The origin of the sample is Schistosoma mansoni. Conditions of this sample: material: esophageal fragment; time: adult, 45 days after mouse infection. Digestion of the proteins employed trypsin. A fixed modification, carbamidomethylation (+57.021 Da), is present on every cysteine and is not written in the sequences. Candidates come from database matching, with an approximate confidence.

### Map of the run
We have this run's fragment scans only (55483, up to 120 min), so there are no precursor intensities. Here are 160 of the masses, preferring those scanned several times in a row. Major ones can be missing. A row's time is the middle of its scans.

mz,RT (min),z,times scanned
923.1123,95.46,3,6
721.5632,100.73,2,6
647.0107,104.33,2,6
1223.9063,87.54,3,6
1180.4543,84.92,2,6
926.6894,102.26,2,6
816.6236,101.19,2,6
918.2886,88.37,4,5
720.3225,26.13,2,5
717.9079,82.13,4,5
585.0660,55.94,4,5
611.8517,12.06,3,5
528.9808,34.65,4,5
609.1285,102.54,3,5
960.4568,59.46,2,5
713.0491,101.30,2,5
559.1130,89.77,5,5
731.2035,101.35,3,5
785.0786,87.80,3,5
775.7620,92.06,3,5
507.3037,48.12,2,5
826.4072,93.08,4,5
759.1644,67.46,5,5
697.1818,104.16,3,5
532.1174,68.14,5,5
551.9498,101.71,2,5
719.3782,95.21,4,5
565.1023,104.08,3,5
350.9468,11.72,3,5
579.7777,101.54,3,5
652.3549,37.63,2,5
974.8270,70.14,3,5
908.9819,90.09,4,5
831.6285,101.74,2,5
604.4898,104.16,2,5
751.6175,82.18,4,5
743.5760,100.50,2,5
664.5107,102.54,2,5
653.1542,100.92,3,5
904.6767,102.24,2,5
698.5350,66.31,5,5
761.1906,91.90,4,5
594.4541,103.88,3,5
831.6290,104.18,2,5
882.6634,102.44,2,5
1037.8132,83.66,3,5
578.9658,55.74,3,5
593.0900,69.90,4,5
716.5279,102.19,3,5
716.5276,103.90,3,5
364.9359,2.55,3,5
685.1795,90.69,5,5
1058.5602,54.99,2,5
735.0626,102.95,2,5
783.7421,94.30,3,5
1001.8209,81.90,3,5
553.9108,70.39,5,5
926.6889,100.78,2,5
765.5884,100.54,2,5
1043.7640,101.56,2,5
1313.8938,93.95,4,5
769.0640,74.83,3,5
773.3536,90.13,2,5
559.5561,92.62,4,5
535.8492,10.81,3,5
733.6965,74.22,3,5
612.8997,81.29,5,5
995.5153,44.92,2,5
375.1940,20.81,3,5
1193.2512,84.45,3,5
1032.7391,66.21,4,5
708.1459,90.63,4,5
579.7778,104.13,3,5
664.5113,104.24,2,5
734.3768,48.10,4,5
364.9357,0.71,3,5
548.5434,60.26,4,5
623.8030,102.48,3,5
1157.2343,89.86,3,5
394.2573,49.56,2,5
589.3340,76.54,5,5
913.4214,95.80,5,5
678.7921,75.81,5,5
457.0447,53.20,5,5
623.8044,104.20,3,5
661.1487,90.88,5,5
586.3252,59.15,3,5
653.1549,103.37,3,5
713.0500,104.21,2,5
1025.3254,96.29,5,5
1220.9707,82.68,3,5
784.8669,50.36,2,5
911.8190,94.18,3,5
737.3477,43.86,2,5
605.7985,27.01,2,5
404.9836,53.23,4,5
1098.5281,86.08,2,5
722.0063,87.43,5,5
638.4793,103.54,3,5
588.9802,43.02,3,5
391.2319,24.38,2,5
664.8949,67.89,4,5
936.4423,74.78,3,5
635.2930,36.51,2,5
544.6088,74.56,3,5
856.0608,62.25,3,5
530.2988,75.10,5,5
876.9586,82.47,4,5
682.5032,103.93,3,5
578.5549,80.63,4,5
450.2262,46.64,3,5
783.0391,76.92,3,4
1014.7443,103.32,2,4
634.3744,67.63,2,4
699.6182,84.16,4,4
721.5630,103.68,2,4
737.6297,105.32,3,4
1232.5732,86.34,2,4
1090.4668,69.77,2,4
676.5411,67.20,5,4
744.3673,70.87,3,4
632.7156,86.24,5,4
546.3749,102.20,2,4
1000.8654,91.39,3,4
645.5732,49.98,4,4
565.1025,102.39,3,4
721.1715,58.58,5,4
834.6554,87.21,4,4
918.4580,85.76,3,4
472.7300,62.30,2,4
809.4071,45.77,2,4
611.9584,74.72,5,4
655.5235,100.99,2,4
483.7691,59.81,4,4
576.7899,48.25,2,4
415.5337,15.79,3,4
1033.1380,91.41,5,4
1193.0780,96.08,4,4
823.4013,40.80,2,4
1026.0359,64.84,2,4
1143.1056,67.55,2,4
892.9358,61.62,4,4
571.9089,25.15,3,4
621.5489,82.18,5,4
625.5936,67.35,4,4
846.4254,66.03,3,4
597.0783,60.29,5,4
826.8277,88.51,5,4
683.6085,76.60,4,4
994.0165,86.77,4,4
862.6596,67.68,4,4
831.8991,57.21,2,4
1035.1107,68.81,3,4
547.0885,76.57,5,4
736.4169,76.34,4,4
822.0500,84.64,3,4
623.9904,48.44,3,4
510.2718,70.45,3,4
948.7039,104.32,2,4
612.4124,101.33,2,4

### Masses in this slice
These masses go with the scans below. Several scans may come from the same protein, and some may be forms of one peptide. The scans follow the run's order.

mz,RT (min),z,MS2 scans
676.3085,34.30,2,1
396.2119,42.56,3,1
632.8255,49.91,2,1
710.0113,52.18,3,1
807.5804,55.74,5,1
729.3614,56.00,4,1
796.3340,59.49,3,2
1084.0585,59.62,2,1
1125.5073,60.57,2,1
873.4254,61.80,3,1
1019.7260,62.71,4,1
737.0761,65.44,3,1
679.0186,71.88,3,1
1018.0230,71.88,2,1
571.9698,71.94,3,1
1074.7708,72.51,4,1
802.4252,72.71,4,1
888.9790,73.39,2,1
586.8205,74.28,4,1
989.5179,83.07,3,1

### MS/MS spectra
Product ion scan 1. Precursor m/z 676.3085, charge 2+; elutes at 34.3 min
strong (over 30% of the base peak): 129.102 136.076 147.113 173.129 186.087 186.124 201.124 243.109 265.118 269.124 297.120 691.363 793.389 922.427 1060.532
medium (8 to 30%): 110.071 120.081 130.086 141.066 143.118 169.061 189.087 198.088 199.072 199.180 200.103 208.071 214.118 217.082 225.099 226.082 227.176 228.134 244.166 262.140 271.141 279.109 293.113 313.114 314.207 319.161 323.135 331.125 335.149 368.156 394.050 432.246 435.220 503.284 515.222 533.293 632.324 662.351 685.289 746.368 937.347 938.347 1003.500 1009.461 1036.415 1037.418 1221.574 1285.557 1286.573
Fragment annotation: 147.113 y1, 435.220 y4, 662.351 y6, 793.389 y7, 922.427 y8, 217.082 b2, 331.125 b3, 129.102 y1-H2O, 130.086 y1-NH3, 199.072 b2-H2O, 313.114 b3-H2O, 189.087 a2
Best hit: DTNVEMNLNSSK
Estimated probability: 99%
Close rivals: none
From: Vigilin (A0A5K4FAU6)
Another precursor seems to contribute: ANGAAAVGKFEGNM(+15.99)GTTLGDK, charge 3, m/z 675.66; its peaks: 186.087 b2, 243.109 b3, 262.140 y2, 319.161 y3, 432.246 y4, 533.293 y5, 691.363 y7, 1009.461 y10

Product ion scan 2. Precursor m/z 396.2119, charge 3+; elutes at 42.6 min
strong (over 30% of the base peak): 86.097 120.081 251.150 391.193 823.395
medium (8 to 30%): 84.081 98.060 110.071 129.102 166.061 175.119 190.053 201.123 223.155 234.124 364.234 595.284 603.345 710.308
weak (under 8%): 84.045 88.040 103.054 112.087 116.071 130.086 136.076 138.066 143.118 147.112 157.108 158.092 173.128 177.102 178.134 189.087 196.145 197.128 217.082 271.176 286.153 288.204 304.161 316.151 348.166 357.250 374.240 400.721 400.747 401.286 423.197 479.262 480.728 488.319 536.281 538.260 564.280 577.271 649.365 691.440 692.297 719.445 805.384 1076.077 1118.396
Fragment annotation: 175.119 y1, 304.161 y2, 391.193 y3, 538.260 y4, 595.284 y5, 710.308 y6, 823.395 y7, 480.728 y8++, 364.234 b3, 649.365 b6, 157.108 y1-H2O, 158.092 y1-NH3, 286.153 y2-H2O, 577.271 y5-H2O, 692.297 y6-H2O, 805.384 y7-H2O, 189.087 int(SE-CO), 217.082 int(SE), 223.155 int(LH-CO), 251.150 int(LH), 423.197 int(HIDG), 479.262 int(LHID), 84.045 E-H2O immonium, 86.097 L/I immonium, 88.040 D immonium, 110.071 H immonium, 112.087 R-NH3 immonium, 120.081 F immonium
Best hit: ILHIDGFSER
Estimated probability: 99%
Close rivals: none
From: Guanine nucleotide-binding protein G(s) subunit alpha (P30669)

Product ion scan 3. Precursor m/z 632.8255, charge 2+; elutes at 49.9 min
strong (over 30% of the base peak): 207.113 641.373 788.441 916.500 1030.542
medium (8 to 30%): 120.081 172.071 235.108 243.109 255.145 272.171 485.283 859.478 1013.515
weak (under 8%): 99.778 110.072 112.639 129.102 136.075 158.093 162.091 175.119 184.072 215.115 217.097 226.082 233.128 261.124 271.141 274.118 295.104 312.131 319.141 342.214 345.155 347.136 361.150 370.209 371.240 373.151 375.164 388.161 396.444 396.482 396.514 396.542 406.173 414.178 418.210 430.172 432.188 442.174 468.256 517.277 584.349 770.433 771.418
Fragment annotation: 175.119 y1, 272.171 y2, 371.240 y3, 485.283 y4, 584.349 y5, 641.373 y6, 788.441 y7, 859.478 y8, 916.500 y9, 1030.542 y10, 235.108 b2, 406.173 b4, 158.093 y1-NH3, 255.145 y2-NH3, 468.256 y4-NH3, 771.418 y7-NH3, 1013.515 y10-NH3, 217.097 b2-H2O, 388.161 b4-H2O, 207.113 a2, 172.071 int(NG), 243.109 int(NGA), 271.141 int(GVN), 319.141 int(FNG), 370.209 int(GVNV), 418.210 int(FGVN), 120.081 F immonium
Best hit: SFNGAFGVNVPR
Estimated probability: 99%
Close rivals: none
From: UTP--glucose-1-phosphate uridylyltransferase (A0A3Q0KM39)

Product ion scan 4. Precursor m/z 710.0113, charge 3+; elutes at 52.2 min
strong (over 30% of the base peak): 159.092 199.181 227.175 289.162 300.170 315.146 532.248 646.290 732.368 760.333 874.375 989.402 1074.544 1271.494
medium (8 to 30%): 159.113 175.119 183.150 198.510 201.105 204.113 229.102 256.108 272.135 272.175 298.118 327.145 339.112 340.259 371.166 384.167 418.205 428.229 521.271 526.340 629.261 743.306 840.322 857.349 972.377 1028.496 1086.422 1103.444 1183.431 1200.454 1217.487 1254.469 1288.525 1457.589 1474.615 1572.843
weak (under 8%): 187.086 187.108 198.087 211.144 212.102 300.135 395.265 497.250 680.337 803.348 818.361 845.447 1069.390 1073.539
Fragment annotation: 175.119 y1, 289.162 y2, 418.205 y3, 532.248 y4, 646.290 y5, 760.333 y6, 874.375 y7, 989.402 y8, 1103.444 y9, 1217.487 y10, 1288.525 y11, 1474.615 y13, 227.175 b2, 340.259 b3, 526.340 b4, 272.135 y2-NH3, 629.261 y5-NH3, 743.306 y6-NH3, 857.349 y7-NH3, 972.377 y8-NH3, 1086.422 y9-NH3, 1200.454 y10-NH3, 1271.494 y11-NH3, 1457.589 y13-NH3, 199.181 a2, 159.113 int(SV-CO), 187.108 int(SV), 272.175 int(IW-CO), 300.170 int(IW), 315.146 int(WQ), 428.229 int(IWQ), 159.092 W immonium
Best hit: LIIWQSVANNDNNNNENR
Estimated probability: 99%
Close rivals: none
From: Protein SEC13 homolog (A0A5K4F2P8)

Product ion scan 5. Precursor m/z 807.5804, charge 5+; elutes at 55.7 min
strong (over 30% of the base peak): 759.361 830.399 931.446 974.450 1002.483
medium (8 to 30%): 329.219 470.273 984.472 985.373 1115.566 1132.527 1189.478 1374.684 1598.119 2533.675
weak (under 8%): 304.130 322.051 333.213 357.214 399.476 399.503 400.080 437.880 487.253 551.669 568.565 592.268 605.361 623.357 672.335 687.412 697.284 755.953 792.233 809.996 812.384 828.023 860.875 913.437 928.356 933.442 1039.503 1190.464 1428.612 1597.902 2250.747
Fragment annotation: 333.213 y3, 470.273 y4, 672.335 y6, 759.361 y7, 830.399 y8, 931.446 y9, 1002.483 y10, 1115.566 y11, 1374.684 y14, 357.214 b4, 812.384 y8-H2O, 913.437 y9-H2O, 984.472 y10-H2O, 329.219 a4
Best hit: VSGIQTIDTNHEDMIHDAQLDYYGTTLATASSDHSVK
Estimated probability: 90%
Close rivals: none
From: Protein SEC13 homolog (A0A5K4F2P8)
Another precursor seems to contribute: DHSASGNCVGFGVSAPDAVCWAR, charge 3, m/z 807.36; its peaks: 592.268 y4, 928.356 b9, 974.450 y8, 985.373 b10

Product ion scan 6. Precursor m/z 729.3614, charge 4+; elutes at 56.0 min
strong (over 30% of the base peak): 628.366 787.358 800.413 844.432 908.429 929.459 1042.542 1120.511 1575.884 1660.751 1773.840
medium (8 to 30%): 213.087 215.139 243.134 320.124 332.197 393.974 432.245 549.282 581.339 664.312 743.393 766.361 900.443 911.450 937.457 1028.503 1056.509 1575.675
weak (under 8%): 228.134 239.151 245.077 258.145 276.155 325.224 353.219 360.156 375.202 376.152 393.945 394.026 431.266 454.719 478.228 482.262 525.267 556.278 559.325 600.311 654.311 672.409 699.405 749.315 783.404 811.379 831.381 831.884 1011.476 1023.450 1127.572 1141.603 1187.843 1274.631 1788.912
Fragment annotation: 276.155 y2, 432.245 y4, 628.366 y6, 743.393 y7, 800.413 y8, 929.459 y9, 1042.542 y10, 1141.603 y11, 581.339 b5, 783.404 b7, 556.278 b10++, 766.361 b14++, 1660.751 b15, 1773.840 b16, 258.145 y2-H2O, 911.450 y9-H2O, 239.151 b2-NH3, 213.087 int(PD), 215.139 int(EI-CO), 243.134 int(EI), 245.077 int(DE), 353.219 int(PVGV), 482.262 int(PVGVE)
Best hit: VRLPDSDRGDAFSDEIVIEGDPVGVEK
Estimated probability: 90%
Close rivals: none
From: Vigilin (A0A5K4FAU6)
Another precursor seems to contribute: LAFVQLPPDTSDR, charge 2, m/z 729.88; its peaks: 332.197 b3, 431.266 b4, 478.228 y4, 559.325 b5, 672.409 b6, 787.358 y7, 900.443 y8, 1028.503 y9, 1127.572 y10, 1274.631 y11

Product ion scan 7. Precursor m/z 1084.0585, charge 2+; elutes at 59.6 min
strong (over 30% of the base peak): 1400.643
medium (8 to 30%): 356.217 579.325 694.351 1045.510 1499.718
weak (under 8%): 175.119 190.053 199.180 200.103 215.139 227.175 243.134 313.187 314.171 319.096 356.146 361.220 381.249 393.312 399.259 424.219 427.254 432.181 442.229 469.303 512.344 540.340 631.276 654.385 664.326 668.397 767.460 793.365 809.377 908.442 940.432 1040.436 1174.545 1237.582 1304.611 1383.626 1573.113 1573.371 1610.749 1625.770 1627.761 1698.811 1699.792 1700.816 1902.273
Fragment annotation: 175.119 y1, 361.220 y3, 579.325 y5, 694.351 y6, 809.377 y7, 908.442 y8, 1045.510 y9, 1174.545 y10, 1400.643 y12, 1499.718 y13, 1627.761 y14, 1698.811 y15, 227.175 b2, 356.217 b3, 469.303 b4, 540.340 b5, 668.397 b6, 767.460 b7, 1383.626 y12-NH3, 1610.749 y14-NH3, 199.180 a2, 512.344 a5, 200.103 int(AQ), 215.139 int(LE-CO), 243.134 int(LE), 313.187 int(LAQ), 314.171 int(ELA), 356.146 int(PEE), 427.254 int(LELA), 442.229 int(ELAQ)
Best hit: LLELAQVPEEHVDDFASVR
Estimated probability: 99%
Close rivals: none
From: UTP--glucose-1-phosphate uridylyltransferase (A0A3Q0KM39)

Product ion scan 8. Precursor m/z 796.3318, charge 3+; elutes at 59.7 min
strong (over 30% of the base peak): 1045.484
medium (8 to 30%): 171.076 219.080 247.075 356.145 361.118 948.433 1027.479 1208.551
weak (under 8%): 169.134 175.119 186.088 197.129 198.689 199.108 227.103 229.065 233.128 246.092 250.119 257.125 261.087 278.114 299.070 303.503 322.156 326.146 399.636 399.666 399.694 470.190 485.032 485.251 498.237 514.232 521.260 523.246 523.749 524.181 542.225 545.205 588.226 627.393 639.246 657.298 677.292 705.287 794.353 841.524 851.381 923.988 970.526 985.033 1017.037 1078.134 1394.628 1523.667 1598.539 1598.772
Fragment annotation: 175.119 y1, 485.251 y3, 657.298 y5, 794.353 y6, 851.381 y7, 948.433 y8, 1045.484 y9, 523.246 y9++, 1208.551 y10, 1394.628 y11, 1523.667 y12, 247.075 b2, 361.118 b3, 524.181 b4, 1027.479 y9-H2O, 229.065 b2-H2O, 219.080 a2, 199.108 int(PE-CO), 227.103 int(PE), 246.092 int(MN), 250.119 int(NY-CO), 278.114 int(NY), 356.145 int(PEE), 470.190 int(NPEE), 542.225 int(PEEW), 705.287 int(PEEWY)
Best hit: DMNYNPEEWYPPGHGDFYR
Estimated probability: 99%
Close rivals: none
From: UTP--glucose-1-phosphate uridylyltransferase (A0A3Q0KM39)

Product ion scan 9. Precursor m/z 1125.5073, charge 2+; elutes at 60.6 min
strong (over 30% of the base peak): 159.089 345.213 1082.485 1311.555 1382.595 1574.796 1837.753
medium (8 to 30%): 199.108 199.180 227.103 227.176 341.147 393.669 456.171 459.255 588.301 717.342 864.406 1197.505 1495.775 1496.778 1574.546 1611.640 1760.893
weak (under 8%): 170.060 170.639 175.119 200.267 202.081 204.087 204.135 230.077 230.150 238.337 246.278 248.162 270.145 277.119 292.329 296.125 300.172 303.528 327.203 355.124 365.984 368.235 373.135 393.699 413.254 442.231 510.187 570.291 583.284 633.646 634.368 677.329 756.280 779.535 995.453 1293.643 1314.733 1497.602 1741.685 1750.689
Fragment annotation: 248.162 y2, 345.213 y3, 459.255 y4, 588.301 y5, 717.342 y6, 864.406 y7, 995.453 y8, 1082.485 y9, 1197.505 y10, 1311.555 y11, 1382.595 y12, 1497.602 y13, 1611.640 y14, 1837.753 y16, 227.176 b2, 413.254 b3, 230.150 y2-H2O, 327.203 y3-H2O, 442.231 y4-NH3, 570.291 y5-H2O, 199.180 a2, 199.108 int(PT), 202.081 int(ND-CO), 227.103 int(PE), 230.077 int(ND), 277.119 int(FE), 300.172 int(IW), 341.147 int(PEN), 355.124 int(EEN-H2O), 373.135 int(EEN), 456.171 int(PEND), 159.089 W immonium
Best hit: IIWPENDANDSMFEENPTK
Estimated probability: 99%
Close rivals: none
From: Vigilin (A0A5K4FAU6)

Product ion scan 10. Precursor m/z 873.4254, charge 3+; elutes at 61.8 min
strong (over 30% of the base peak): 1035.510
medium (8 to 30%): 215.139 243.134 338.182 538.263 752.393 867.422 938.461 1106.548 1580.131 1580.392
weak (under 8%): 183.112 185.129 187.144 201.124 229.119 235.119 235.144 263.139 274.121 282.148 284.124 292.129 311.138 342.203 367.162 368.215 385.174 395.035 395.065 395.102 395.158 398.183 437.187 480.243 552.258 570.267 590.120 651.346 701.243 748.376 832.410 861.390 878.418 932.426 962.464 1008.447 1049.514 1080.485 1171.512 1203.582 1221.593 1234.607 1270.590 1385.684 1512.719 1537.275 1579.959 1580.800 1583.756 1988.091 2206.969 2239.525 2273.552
Fragment annotation: 338.182 y2, 538.263 y4, 651.346 y5, 752.393 y6, 867.422 y7, 938.461 y8, 1035.510 y9, 1106.548 y10, 1234.607 y11, 243.134 b2, 342.203 b3, 1049.514 b8, 1221.593 b10, 1512.719 b12, 1583.756 b13, 1203.582 b10-H2O, 215.139 a2, 185.129 int(LA), 201.124 int(EV-CO), 229.119 int(EV), 235.119 int(PH), 235.144 int(VY-CO), 263.139 int(VY), 284.124 int(PAD), 292.129 int(YQ), 311.138 int(YF), 385.174 int(PADT), 398.183 int(PHY), 570.267 int(PHYAT)
Best hit: IEVYFPHYATYQAPADTLAEYR
Estimated probability: 99%
Close rivals: none
From: Guanine nucleotide-binding protein G(s) subunit alpha (P30669)

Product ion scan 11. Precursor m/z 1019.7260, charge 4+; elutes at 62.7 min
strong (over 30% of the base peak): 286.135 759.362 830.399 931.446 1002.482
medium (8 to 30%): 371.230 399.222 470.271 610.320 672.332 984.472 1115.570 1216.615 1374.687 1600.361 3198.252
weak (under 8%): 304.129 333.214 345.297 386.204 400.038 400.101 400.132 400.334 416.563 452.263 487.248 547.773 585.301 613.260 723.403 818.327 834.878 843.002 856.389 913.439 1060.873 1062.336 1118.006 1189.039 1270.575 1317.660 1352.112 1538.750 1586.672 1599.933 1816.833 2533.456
Relative to scan 5, this peptide measures about 42.01 Da heavier. Recurring here: that scan's y4, y6, y7, y8, y9, y10, y11 and y14. Shifted by that mass: that scan's b4 to 399.222.
Fragment annotation: 333.214 y3, 470.271 y4, 585.301 y5, 672.332 y6, 759.362 y7, 830.399 y8, 931.446 y9, 1002.482 y10, 1115.570 y11, 1216.615 y12, 1317.660 y13, 1374.687 y14, 286.135 b3, 399.222 b4, 452.263 y4-H2O, 913.439 y9-H2O, 984.472 y10-H2O, 610.320 b6-H2O, 723.403 b7-H2O, 1816.833 b16-NH3, 371.230 a4, 386.204 int(SGIQ)
Best hit: (+42.01)-VSGIQTIDTNHEDMIHDAQLDYYGTTLATASSDHSVK
Estimated probability: 90%
Close rivals: none
From: Protein SEC13 homolog (A0A5K4F2P8)

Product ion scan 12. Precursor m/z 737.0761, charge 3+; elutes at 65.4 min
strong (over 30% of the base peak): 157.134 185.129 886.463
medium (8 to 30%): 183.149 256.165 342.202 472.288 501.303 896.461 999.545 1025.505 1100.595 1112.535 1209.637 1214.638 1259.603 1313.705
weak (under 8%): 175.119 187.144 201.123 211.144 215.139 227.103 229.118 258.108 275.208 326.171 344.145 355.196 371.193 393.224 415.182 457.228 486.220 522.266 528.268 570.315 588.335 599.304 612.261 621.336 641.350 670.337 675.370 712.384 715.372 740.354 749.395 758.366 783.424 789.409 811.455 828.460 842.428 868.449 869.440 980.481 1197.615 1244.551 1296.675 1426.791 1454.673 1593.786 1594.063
Fragment annotation: 275.208 y2, 501.303 y4, 588.335 y5, 675.370 y6, 789.409 y7, 886.463 y8, 999.545 y9, 1100.595 y10, 1214.638 y11, 1313.705 y12, 1426.791 y13, 185.129 b2, 256.165 b3, 670.337 b7, 783.424 b8, 868.449 y8-H2O, 869.440 y8-NH3, 1197.615 y11-NH3, 599.304 y11-NH3++, 1296.675 y12-NH3, 157.134 a2, 183.149 int(IP-CO), 187.144 int(TI-CO), 201.123 int(DL-CO), 211.144 int(IP), 215.139 int(TI), 227.103 int(PE), 229.118 int(DL), 258.108 int(AAD), 342.202 int(LDL), 344.145 int(DLD), 355.196 int(PEK), 371.193 int(LAAD), 415.182 int(ADLD), 457.228 int(DLDL), 612.261 int(PNSSPE)
Best hit: ALAADLDLLVNTIPNSSPEKK
Estimated probability: 99%
Close rivals: none
From: UTP--glucose-1-phosphate uridylyltransferase (A0A3Q0KM39)
Another precursor seems to contribute: IAVPIFACQPHFLGADPSIR, charge 3, m/z 737.06; its peaks: 175.119 y1, 472.288 y4, 715.372 y7, 828.460 y8, 1209.637 y11

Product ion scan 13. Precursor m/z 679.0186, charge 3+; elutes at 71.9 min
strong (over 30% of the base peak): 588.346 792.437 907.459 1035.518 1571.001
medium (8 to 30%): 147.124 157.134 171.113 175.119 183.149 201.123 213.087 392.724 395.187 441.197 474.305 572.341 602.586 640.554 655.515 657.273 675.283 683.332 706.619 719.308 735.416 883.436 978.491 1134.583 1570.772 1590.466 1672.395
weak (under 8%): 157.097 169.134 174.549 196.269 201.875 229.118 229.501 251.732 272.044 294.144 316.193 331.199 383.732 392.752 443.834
Fragment annotation: 175.119 y1, 474.305 y4, 588.346 y5, 735.416 y6, 792.437 y7, 907.459 y8, 978.491 y9, 1035.518 y10, 1134.583 y11, 675.283 b6, 213.087 b2-H2O, 441.197 b4-H2O, 657.273 b6-H2O, 883.436 b8-H2O, 157.097 int(VG), 201.123 int(TV), 229.118 int(VE)
Best hit: ETVETDLLVGADGFNSLVR
Estimated probability: 99%
Close rivals: none
From: Ubiquinone biosynthesis monooxygenase COQ6, mitochondrial (A0A5K4ERT2)

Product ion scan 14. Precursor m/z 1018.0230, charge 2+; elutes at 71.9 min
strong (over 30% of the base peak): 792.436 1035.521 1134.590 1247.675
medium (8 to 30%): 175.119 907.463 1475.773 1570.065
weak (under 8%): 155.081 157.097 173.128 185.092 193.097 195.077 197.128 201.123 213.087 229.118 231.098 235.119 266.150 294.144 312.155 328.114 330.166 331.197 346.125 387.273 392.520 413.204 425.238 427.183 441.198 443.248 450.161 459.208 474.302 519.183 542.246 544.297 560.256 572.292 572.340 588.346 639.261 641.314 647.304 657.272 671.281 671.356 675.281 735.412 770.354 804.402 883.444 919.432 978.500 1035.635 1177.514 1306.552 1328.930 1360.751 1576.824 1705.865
Same neutral mass as scan 13, in a different charge state and at about the same time. The peaks in common include that scan's y4, y5, y6, y7, y8, y9, y10 and y11.
Fragment annotation: 175.119 y1, 387.273 y3, 474.302 y4, 588.346 y5, 735.412 y6, 792.436 y7, 907.463 y8, 978.500 y9, 1035.521 y10, 1134.590 y11, 1247.675 y12, 1360.751 y13, 1475.773 y14, 1576.824 y15, 1705.865 y16, 231.098 b2, 330.166 b3, 459.208 b4, 560.256 b5, 675.281 b6, 213.087 b2-H2O, 312.155 b3-H2O, 441.198 b4-H2O, 542.246 b5-H2O, 657.272 b6-H2O, 770.354 b7-H2O, 883.444 b8-H2O, 157.097 int(VG), 173.128 int(TV-CO), 201.123 int(TV), 229.118 int(VE), 328.114 int(ETD-H2O), 346.125 int(ETD), 443.248 int(TDLL)
Best hit: ETVETDLLVGADGFNSLVR
Estimated probability: 99%
Close rivals: none
From: Ubiquinone biosynthesis monooxygenase COQ6, mitochondrial (A0A5K4ERT2)

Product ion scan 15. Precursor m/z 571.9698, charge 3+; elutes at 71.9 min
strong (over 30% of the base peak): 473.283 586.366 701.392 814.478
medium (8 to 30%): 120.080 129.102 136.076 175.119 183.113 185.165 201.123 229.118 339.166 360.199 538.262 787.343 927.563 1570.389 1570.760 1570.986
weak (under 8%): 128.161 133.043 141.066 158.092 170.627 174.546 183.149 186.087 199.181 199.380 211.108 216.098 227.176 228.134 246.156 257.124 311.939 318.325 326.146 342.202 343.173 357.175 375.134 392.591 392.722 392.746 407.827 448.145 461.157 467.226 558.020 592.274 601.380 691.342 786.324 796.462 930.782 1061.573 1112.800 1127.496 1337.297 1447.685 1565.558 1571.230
Fragment annotation: 175.119 y1, 246.156 y2, 360.199 y3, 473.283 y4, 586.366 y5, 701.392 y6, 814.478 y7, 927.563 y8, 229.118 b2, 357.175 b3, 787.343 b7, 158.092 y1-NH3, 343.173 y3-NH3, 796.462 y7-H2O, 211.108 b2-H2O, 339.166 b3-H2O, 467.226 b4-H2O, 538.262 b5-H2O, 201.123 a2, 186.087 int(NA), 199.181 int(LL-CO), 227.176 int(LL), 228.134 int(VQ), 257.124 int(QQ), 342.202 int(LLD), 133.043 C(cam) immonium
Best hit: EVQQACALLDLLNAR
Estimated probability: 99%
Close rivals: none
From: Vigilin (A0A5K4FAU6)

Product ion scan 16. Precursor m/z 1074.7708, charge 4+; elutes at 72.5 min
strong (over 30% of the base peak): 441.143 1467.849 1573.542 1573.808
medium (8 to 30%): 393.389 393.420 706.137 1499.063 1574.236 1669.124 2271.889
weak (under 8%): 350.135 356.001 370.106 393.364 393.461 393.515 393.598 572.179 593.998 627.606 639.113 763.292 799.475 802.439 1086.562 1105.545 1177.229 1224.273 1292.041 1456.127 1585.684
Fragment annotation: 802.439 y7, 1467.849 y14, 350.135 b3
Best hit: SFDNSDFDNLSTFDERPVNQSEFHPVSGILVITGVQER
Estimated probability: 60%
Close rivals: none
From: Vigilin (A0A5K4FAU6), if the peptide is right

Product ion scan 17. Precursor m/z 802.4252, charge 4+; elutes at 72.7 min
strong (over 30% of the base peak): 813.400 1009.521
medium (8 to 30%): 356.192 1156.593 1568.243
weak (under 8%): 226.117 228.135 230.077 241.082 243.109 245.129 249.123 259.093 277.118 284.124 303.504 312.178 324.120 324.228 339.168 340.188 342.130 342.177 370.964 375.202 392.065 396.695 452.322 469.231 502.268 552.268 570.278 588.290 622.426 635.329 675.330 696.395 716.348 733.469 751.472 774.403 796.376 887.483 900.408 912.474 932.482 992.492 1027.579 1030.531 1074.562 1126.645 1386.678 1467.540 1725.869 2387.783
Fragment annotation: 312.178 y2, 588.290 y4, 716.348 y5, 813.400 y6, 912.474 y7, 1009.521 y8, 1156.593 y9, 1386.678 y11, 1725.869 y14, 228.135 b2, 356.192 b3, 1030.531 b9, 570.278 y4-H2O, 796.376 y6-NH3, 992.492 y8-NH3, 339.168 b3-NH3, 900.408 b8-NH3, 226.117 int(PQ), 241.082 int(EE-H2O), 243.109 int(NQ), 245.129 int(FP), 249.123 int(TF), 259.093 int(EE), 277.118 int(FE), 324.228 int(PLL), 340.188 int(PIE), 342.177 int(NQV), 375.202 int(QVF), 452.322 int(IKPL), 469.231 int(PIEE)
Best hit: INQVFEEGIKPLLPIEETFPVPQEFHR
Estimated probability: 90%
Close rivals: none
From: Vigilin (A0A5K4FAU6)

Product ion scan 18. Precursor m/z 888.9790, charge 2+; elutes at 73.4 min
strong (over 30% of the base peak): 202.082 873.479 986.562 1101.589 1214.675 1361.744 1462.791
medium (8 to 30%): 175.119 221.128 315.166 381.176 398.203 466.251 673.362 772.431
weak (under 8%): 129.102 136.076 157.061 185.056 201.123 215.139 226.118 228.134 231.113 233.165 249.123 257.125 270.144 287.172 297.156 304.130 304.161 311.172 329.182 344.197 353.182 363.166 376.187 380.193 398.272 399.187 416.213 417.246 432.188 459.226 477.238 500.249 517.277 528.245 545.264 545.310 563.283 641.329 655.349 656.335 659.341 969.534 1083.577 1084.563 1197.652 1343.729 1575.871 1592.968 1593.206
Fragment annotation: 175.119 y1, 304.161 y2, 417.246 y3, 545.310 y4, 673.362 y5, 772.431 y6, 873.479 y7, 986.562 y8, 1101.589 y9, 1214.675 y10, 1361.744 y11, 1462.791 y12, 1575.871 y13, 202.082 b2, 315.166 b3, 416.213 b4, 563.283 b5, 655.349 y5-H2O, 656.335 y5-NH3, 969.534 y8-NH3, 1083.577 y9-H2O, 1084.563 y9-NH3, 1197.652 y10-NH3, 1343.729 y11-H2O, 185.056 b2-NH3, 297.156 b3-H2O, 398.203 b4-H2O, 399.187 b4-NH3, 659.341 b6-NH3, 287.172 a3, 201.123 int(TV), 215.139 int(LT), 221.128 int(TF-CO), 228.134 int(NL), 231.113 int(TF-H2O), 249.123 int(TF), 257.125 int(QQ), 311.172 int(NLT-H2O), 329.182 int(NLT), 376.187 int(FLD), 477.238 int(TFLD)
Best hit: SNLTFLDLTVQQIER
Estimated probability: 99%
Close rivals: none
From: UTP--glucose-1-phosphate uridylyltransferase (A0A3Q0KM39)

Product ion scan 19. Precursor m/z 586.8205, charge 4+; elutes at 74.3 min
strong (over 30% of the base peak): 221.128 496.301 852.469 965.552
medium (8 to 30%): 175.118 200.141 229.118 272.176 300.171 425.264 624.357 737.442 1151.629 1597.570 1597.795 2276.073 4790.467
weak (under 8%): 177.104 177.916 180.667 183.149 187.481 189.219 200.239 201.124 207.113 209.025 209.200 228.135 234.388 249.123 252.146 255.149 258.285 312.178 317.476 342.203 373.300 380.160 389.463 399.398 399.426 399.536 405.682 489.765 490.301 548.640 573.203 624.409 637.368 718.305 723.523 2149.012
Fragment annotation: 175.118 y1, 312.178 y2, 425.264 y3, 496.301 y4, 624.357 y5, 737.442 y6, 965.552 y8, 1151.629 y9, 249.123 b2, 490.301 b4, 637.368 b5, 852.469 b7, 221.128 a2, 200.141 int(NL-CO), 201.124 int(ID-CO), 228.135 int(NL), 229.118 int(ID), 272.176 int(LW-CO), 300.171 int(LW), 342.203 int(IDL)
Best hit: TFKIFNTNNLWIDLQALHR
Estimated probability: 99%
Close rivals: none
From: UTP--glucose-1-phosphate uridylyltransferase (A0A3Q0KM39)

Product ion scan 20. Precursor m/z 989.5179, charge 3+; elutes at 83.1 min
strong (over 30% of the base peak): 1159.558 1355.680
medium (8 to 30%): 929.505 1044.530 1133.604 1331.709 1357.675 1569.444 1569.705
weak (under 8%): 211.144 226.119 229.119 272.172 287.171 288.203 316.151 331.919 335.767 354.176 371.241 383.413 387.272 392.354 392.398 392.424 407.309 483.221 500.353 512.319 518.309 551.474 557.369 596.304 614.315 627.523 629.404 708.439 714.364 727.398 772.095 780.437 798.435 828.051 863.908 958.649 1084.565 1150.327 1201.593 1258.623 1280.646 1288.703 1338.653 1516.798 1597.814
Fragment annotation: 288.203 y2, 387.272 y3, 500.353 y4, 629.404 y5, 929.505 y8, 1044.530 y9, 1159.558 y10, 1258.623 y11, 1355.680 y12, 1597.814 y14, 614.315 b7, 727.398 b8, 798.435 b9, 1084.565 b12, 1338.653 y12-NH3, 483.221 b6-H2O, 596.304 b7-H2O, 211.144 int(LP), 229.119 int(DI), 316.151 int(SVE)
Best hit: GSGIADILAQTGVSVELPVDDGNEEIVLR
Estimated probability: 99%
Close rivals: none
From: Vigilin (A0A5K4FAU6)

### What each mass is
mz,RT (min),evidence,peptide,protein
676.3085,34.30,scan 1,DTNVEMNLNSSK,Vigilin (A0A5K4FAU6)
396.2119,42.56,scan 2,ILHIDGFSER,Guanine nucleotide-binding protein G(s) subunit alpha (P30669)
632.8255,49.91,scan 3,SFNGAFGVNVPR,UTP--glucose-1-phosphate uridylyltransferase (A0A3Q0KM39)
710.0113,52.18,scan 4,LIIWQSVANNDNNNNENR,Protein SEC13 homolog (A0A5K4F2P8)
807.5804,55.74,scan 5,VSGIQTIDTNHEDMIHDAQLDYYGTTLATASSDHSVK,Protein SEC13 homolog (A0A5K4F2P8)
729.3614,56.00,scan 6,VRLPDSDRGDAFSDEIVIEGDPVGVEK,Vigilin (A0A5K4FAU6)
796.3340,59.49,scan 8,DMNYNPEEWYPPGHGDFYR,UTP--glucose-1-phosphate uridylyltransferase (A0A3Q0KM39)
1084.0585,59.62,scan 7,LLELAQVPEEHVDDFASVR,UTP--glucose-1-phosphate uridylyltransferase (A0A3Q0KM39)
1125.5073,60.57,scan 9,IIWPENDANDSMFEENPTK,Vigilin (A0A5K4FAU6)
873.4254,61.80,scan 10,IEVYFPHYATYQAPADTLAEYR,Guanine nucleotide-binding protein G(s) subunit alpha (P30669)
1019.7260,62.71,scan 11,(+42.01)-VSGIQTIDTNHEDMIHDAQLDYYGTTLATASSDHSVK,Protein SEC13 homolog (A0A5K4F2P8)
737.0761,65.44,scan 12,ALAADLDLLVNTIPNSSPEKK,UTP--glucose-1-phosphate uridylyltransferase (A0A3Q0KM39)
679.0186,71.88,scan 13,ETVETDLLVGADGFNSLVR,"Ubiquinone biosynthesis monooxygenase COQ6, mitochondrial (A0A5K4ERT2)"
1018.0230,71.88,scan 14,ETVETDLLVGADGFNSLVR,"Ubiquinone biosynthesis monooxygenase COQ6, mitochondrial (A0A5K4ERT2)"
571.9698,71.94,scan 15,EVQQACALLDLLNAR,Vigilin (A0A5K4FAU6)
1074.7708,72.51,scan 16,SFDNSDFDNLSTFDERPVNQSEFHPVSGILVITGVQER (uncertain),"Vigilin (A0A5K4FAU6), if the peptide is right"
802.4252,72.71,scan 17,INQVFEEGIKPLLPIEETFPVPQEFHR,Vigilin (A0A5K4FAU6)
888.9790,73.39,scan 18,SNLTFLDLTVQQIER,UTP--glucose-1-phosphate uridylyltransferase (A0A3Q0KM39)
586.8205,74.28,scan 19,TFKIFNTNNLWIDLQALHR,UTP--glucose-1-phosphate uridylyltransferase (A0A3Q0KM39)
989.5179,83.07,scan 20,GSGIADILAQTGVSVELPVDDGNEEIVLR,Vigilin (A0A5K4FAU6)

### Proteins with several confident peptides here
- Scans 1, 6, 9, 15, 17 and 20: 6 peptides of Vigilin (A0A5K4FAU6). These scans cover residues 82-93, 288-316, 440-466, 518-536, 703-717 and 959-985 of its 1331 residues. Scan 16 may belong here too.
- Scans 2 and 10: 2 peptides of Guanine nucleotide-binding protein G(s) subunit alpha (P30669). These scans cover residues 61-70 and 292-313 of its 379 residues.
- Scans 3, 7, 8, 12, 18 and 19: 6 peptides of UTP--glucose-1-phosphate uridylyltransferase (A0A3Q0KM39). These scans cover residues 20-40, 125-139, 213-231, 310-347 and 384-395 of its 514 residues.
- Scans 4, 5 and 11: 2 peptides of Protein SEC13 homolog (A0A5K4F2P8). These scans cover residues 2-38 and 249-266 of its 384 residues.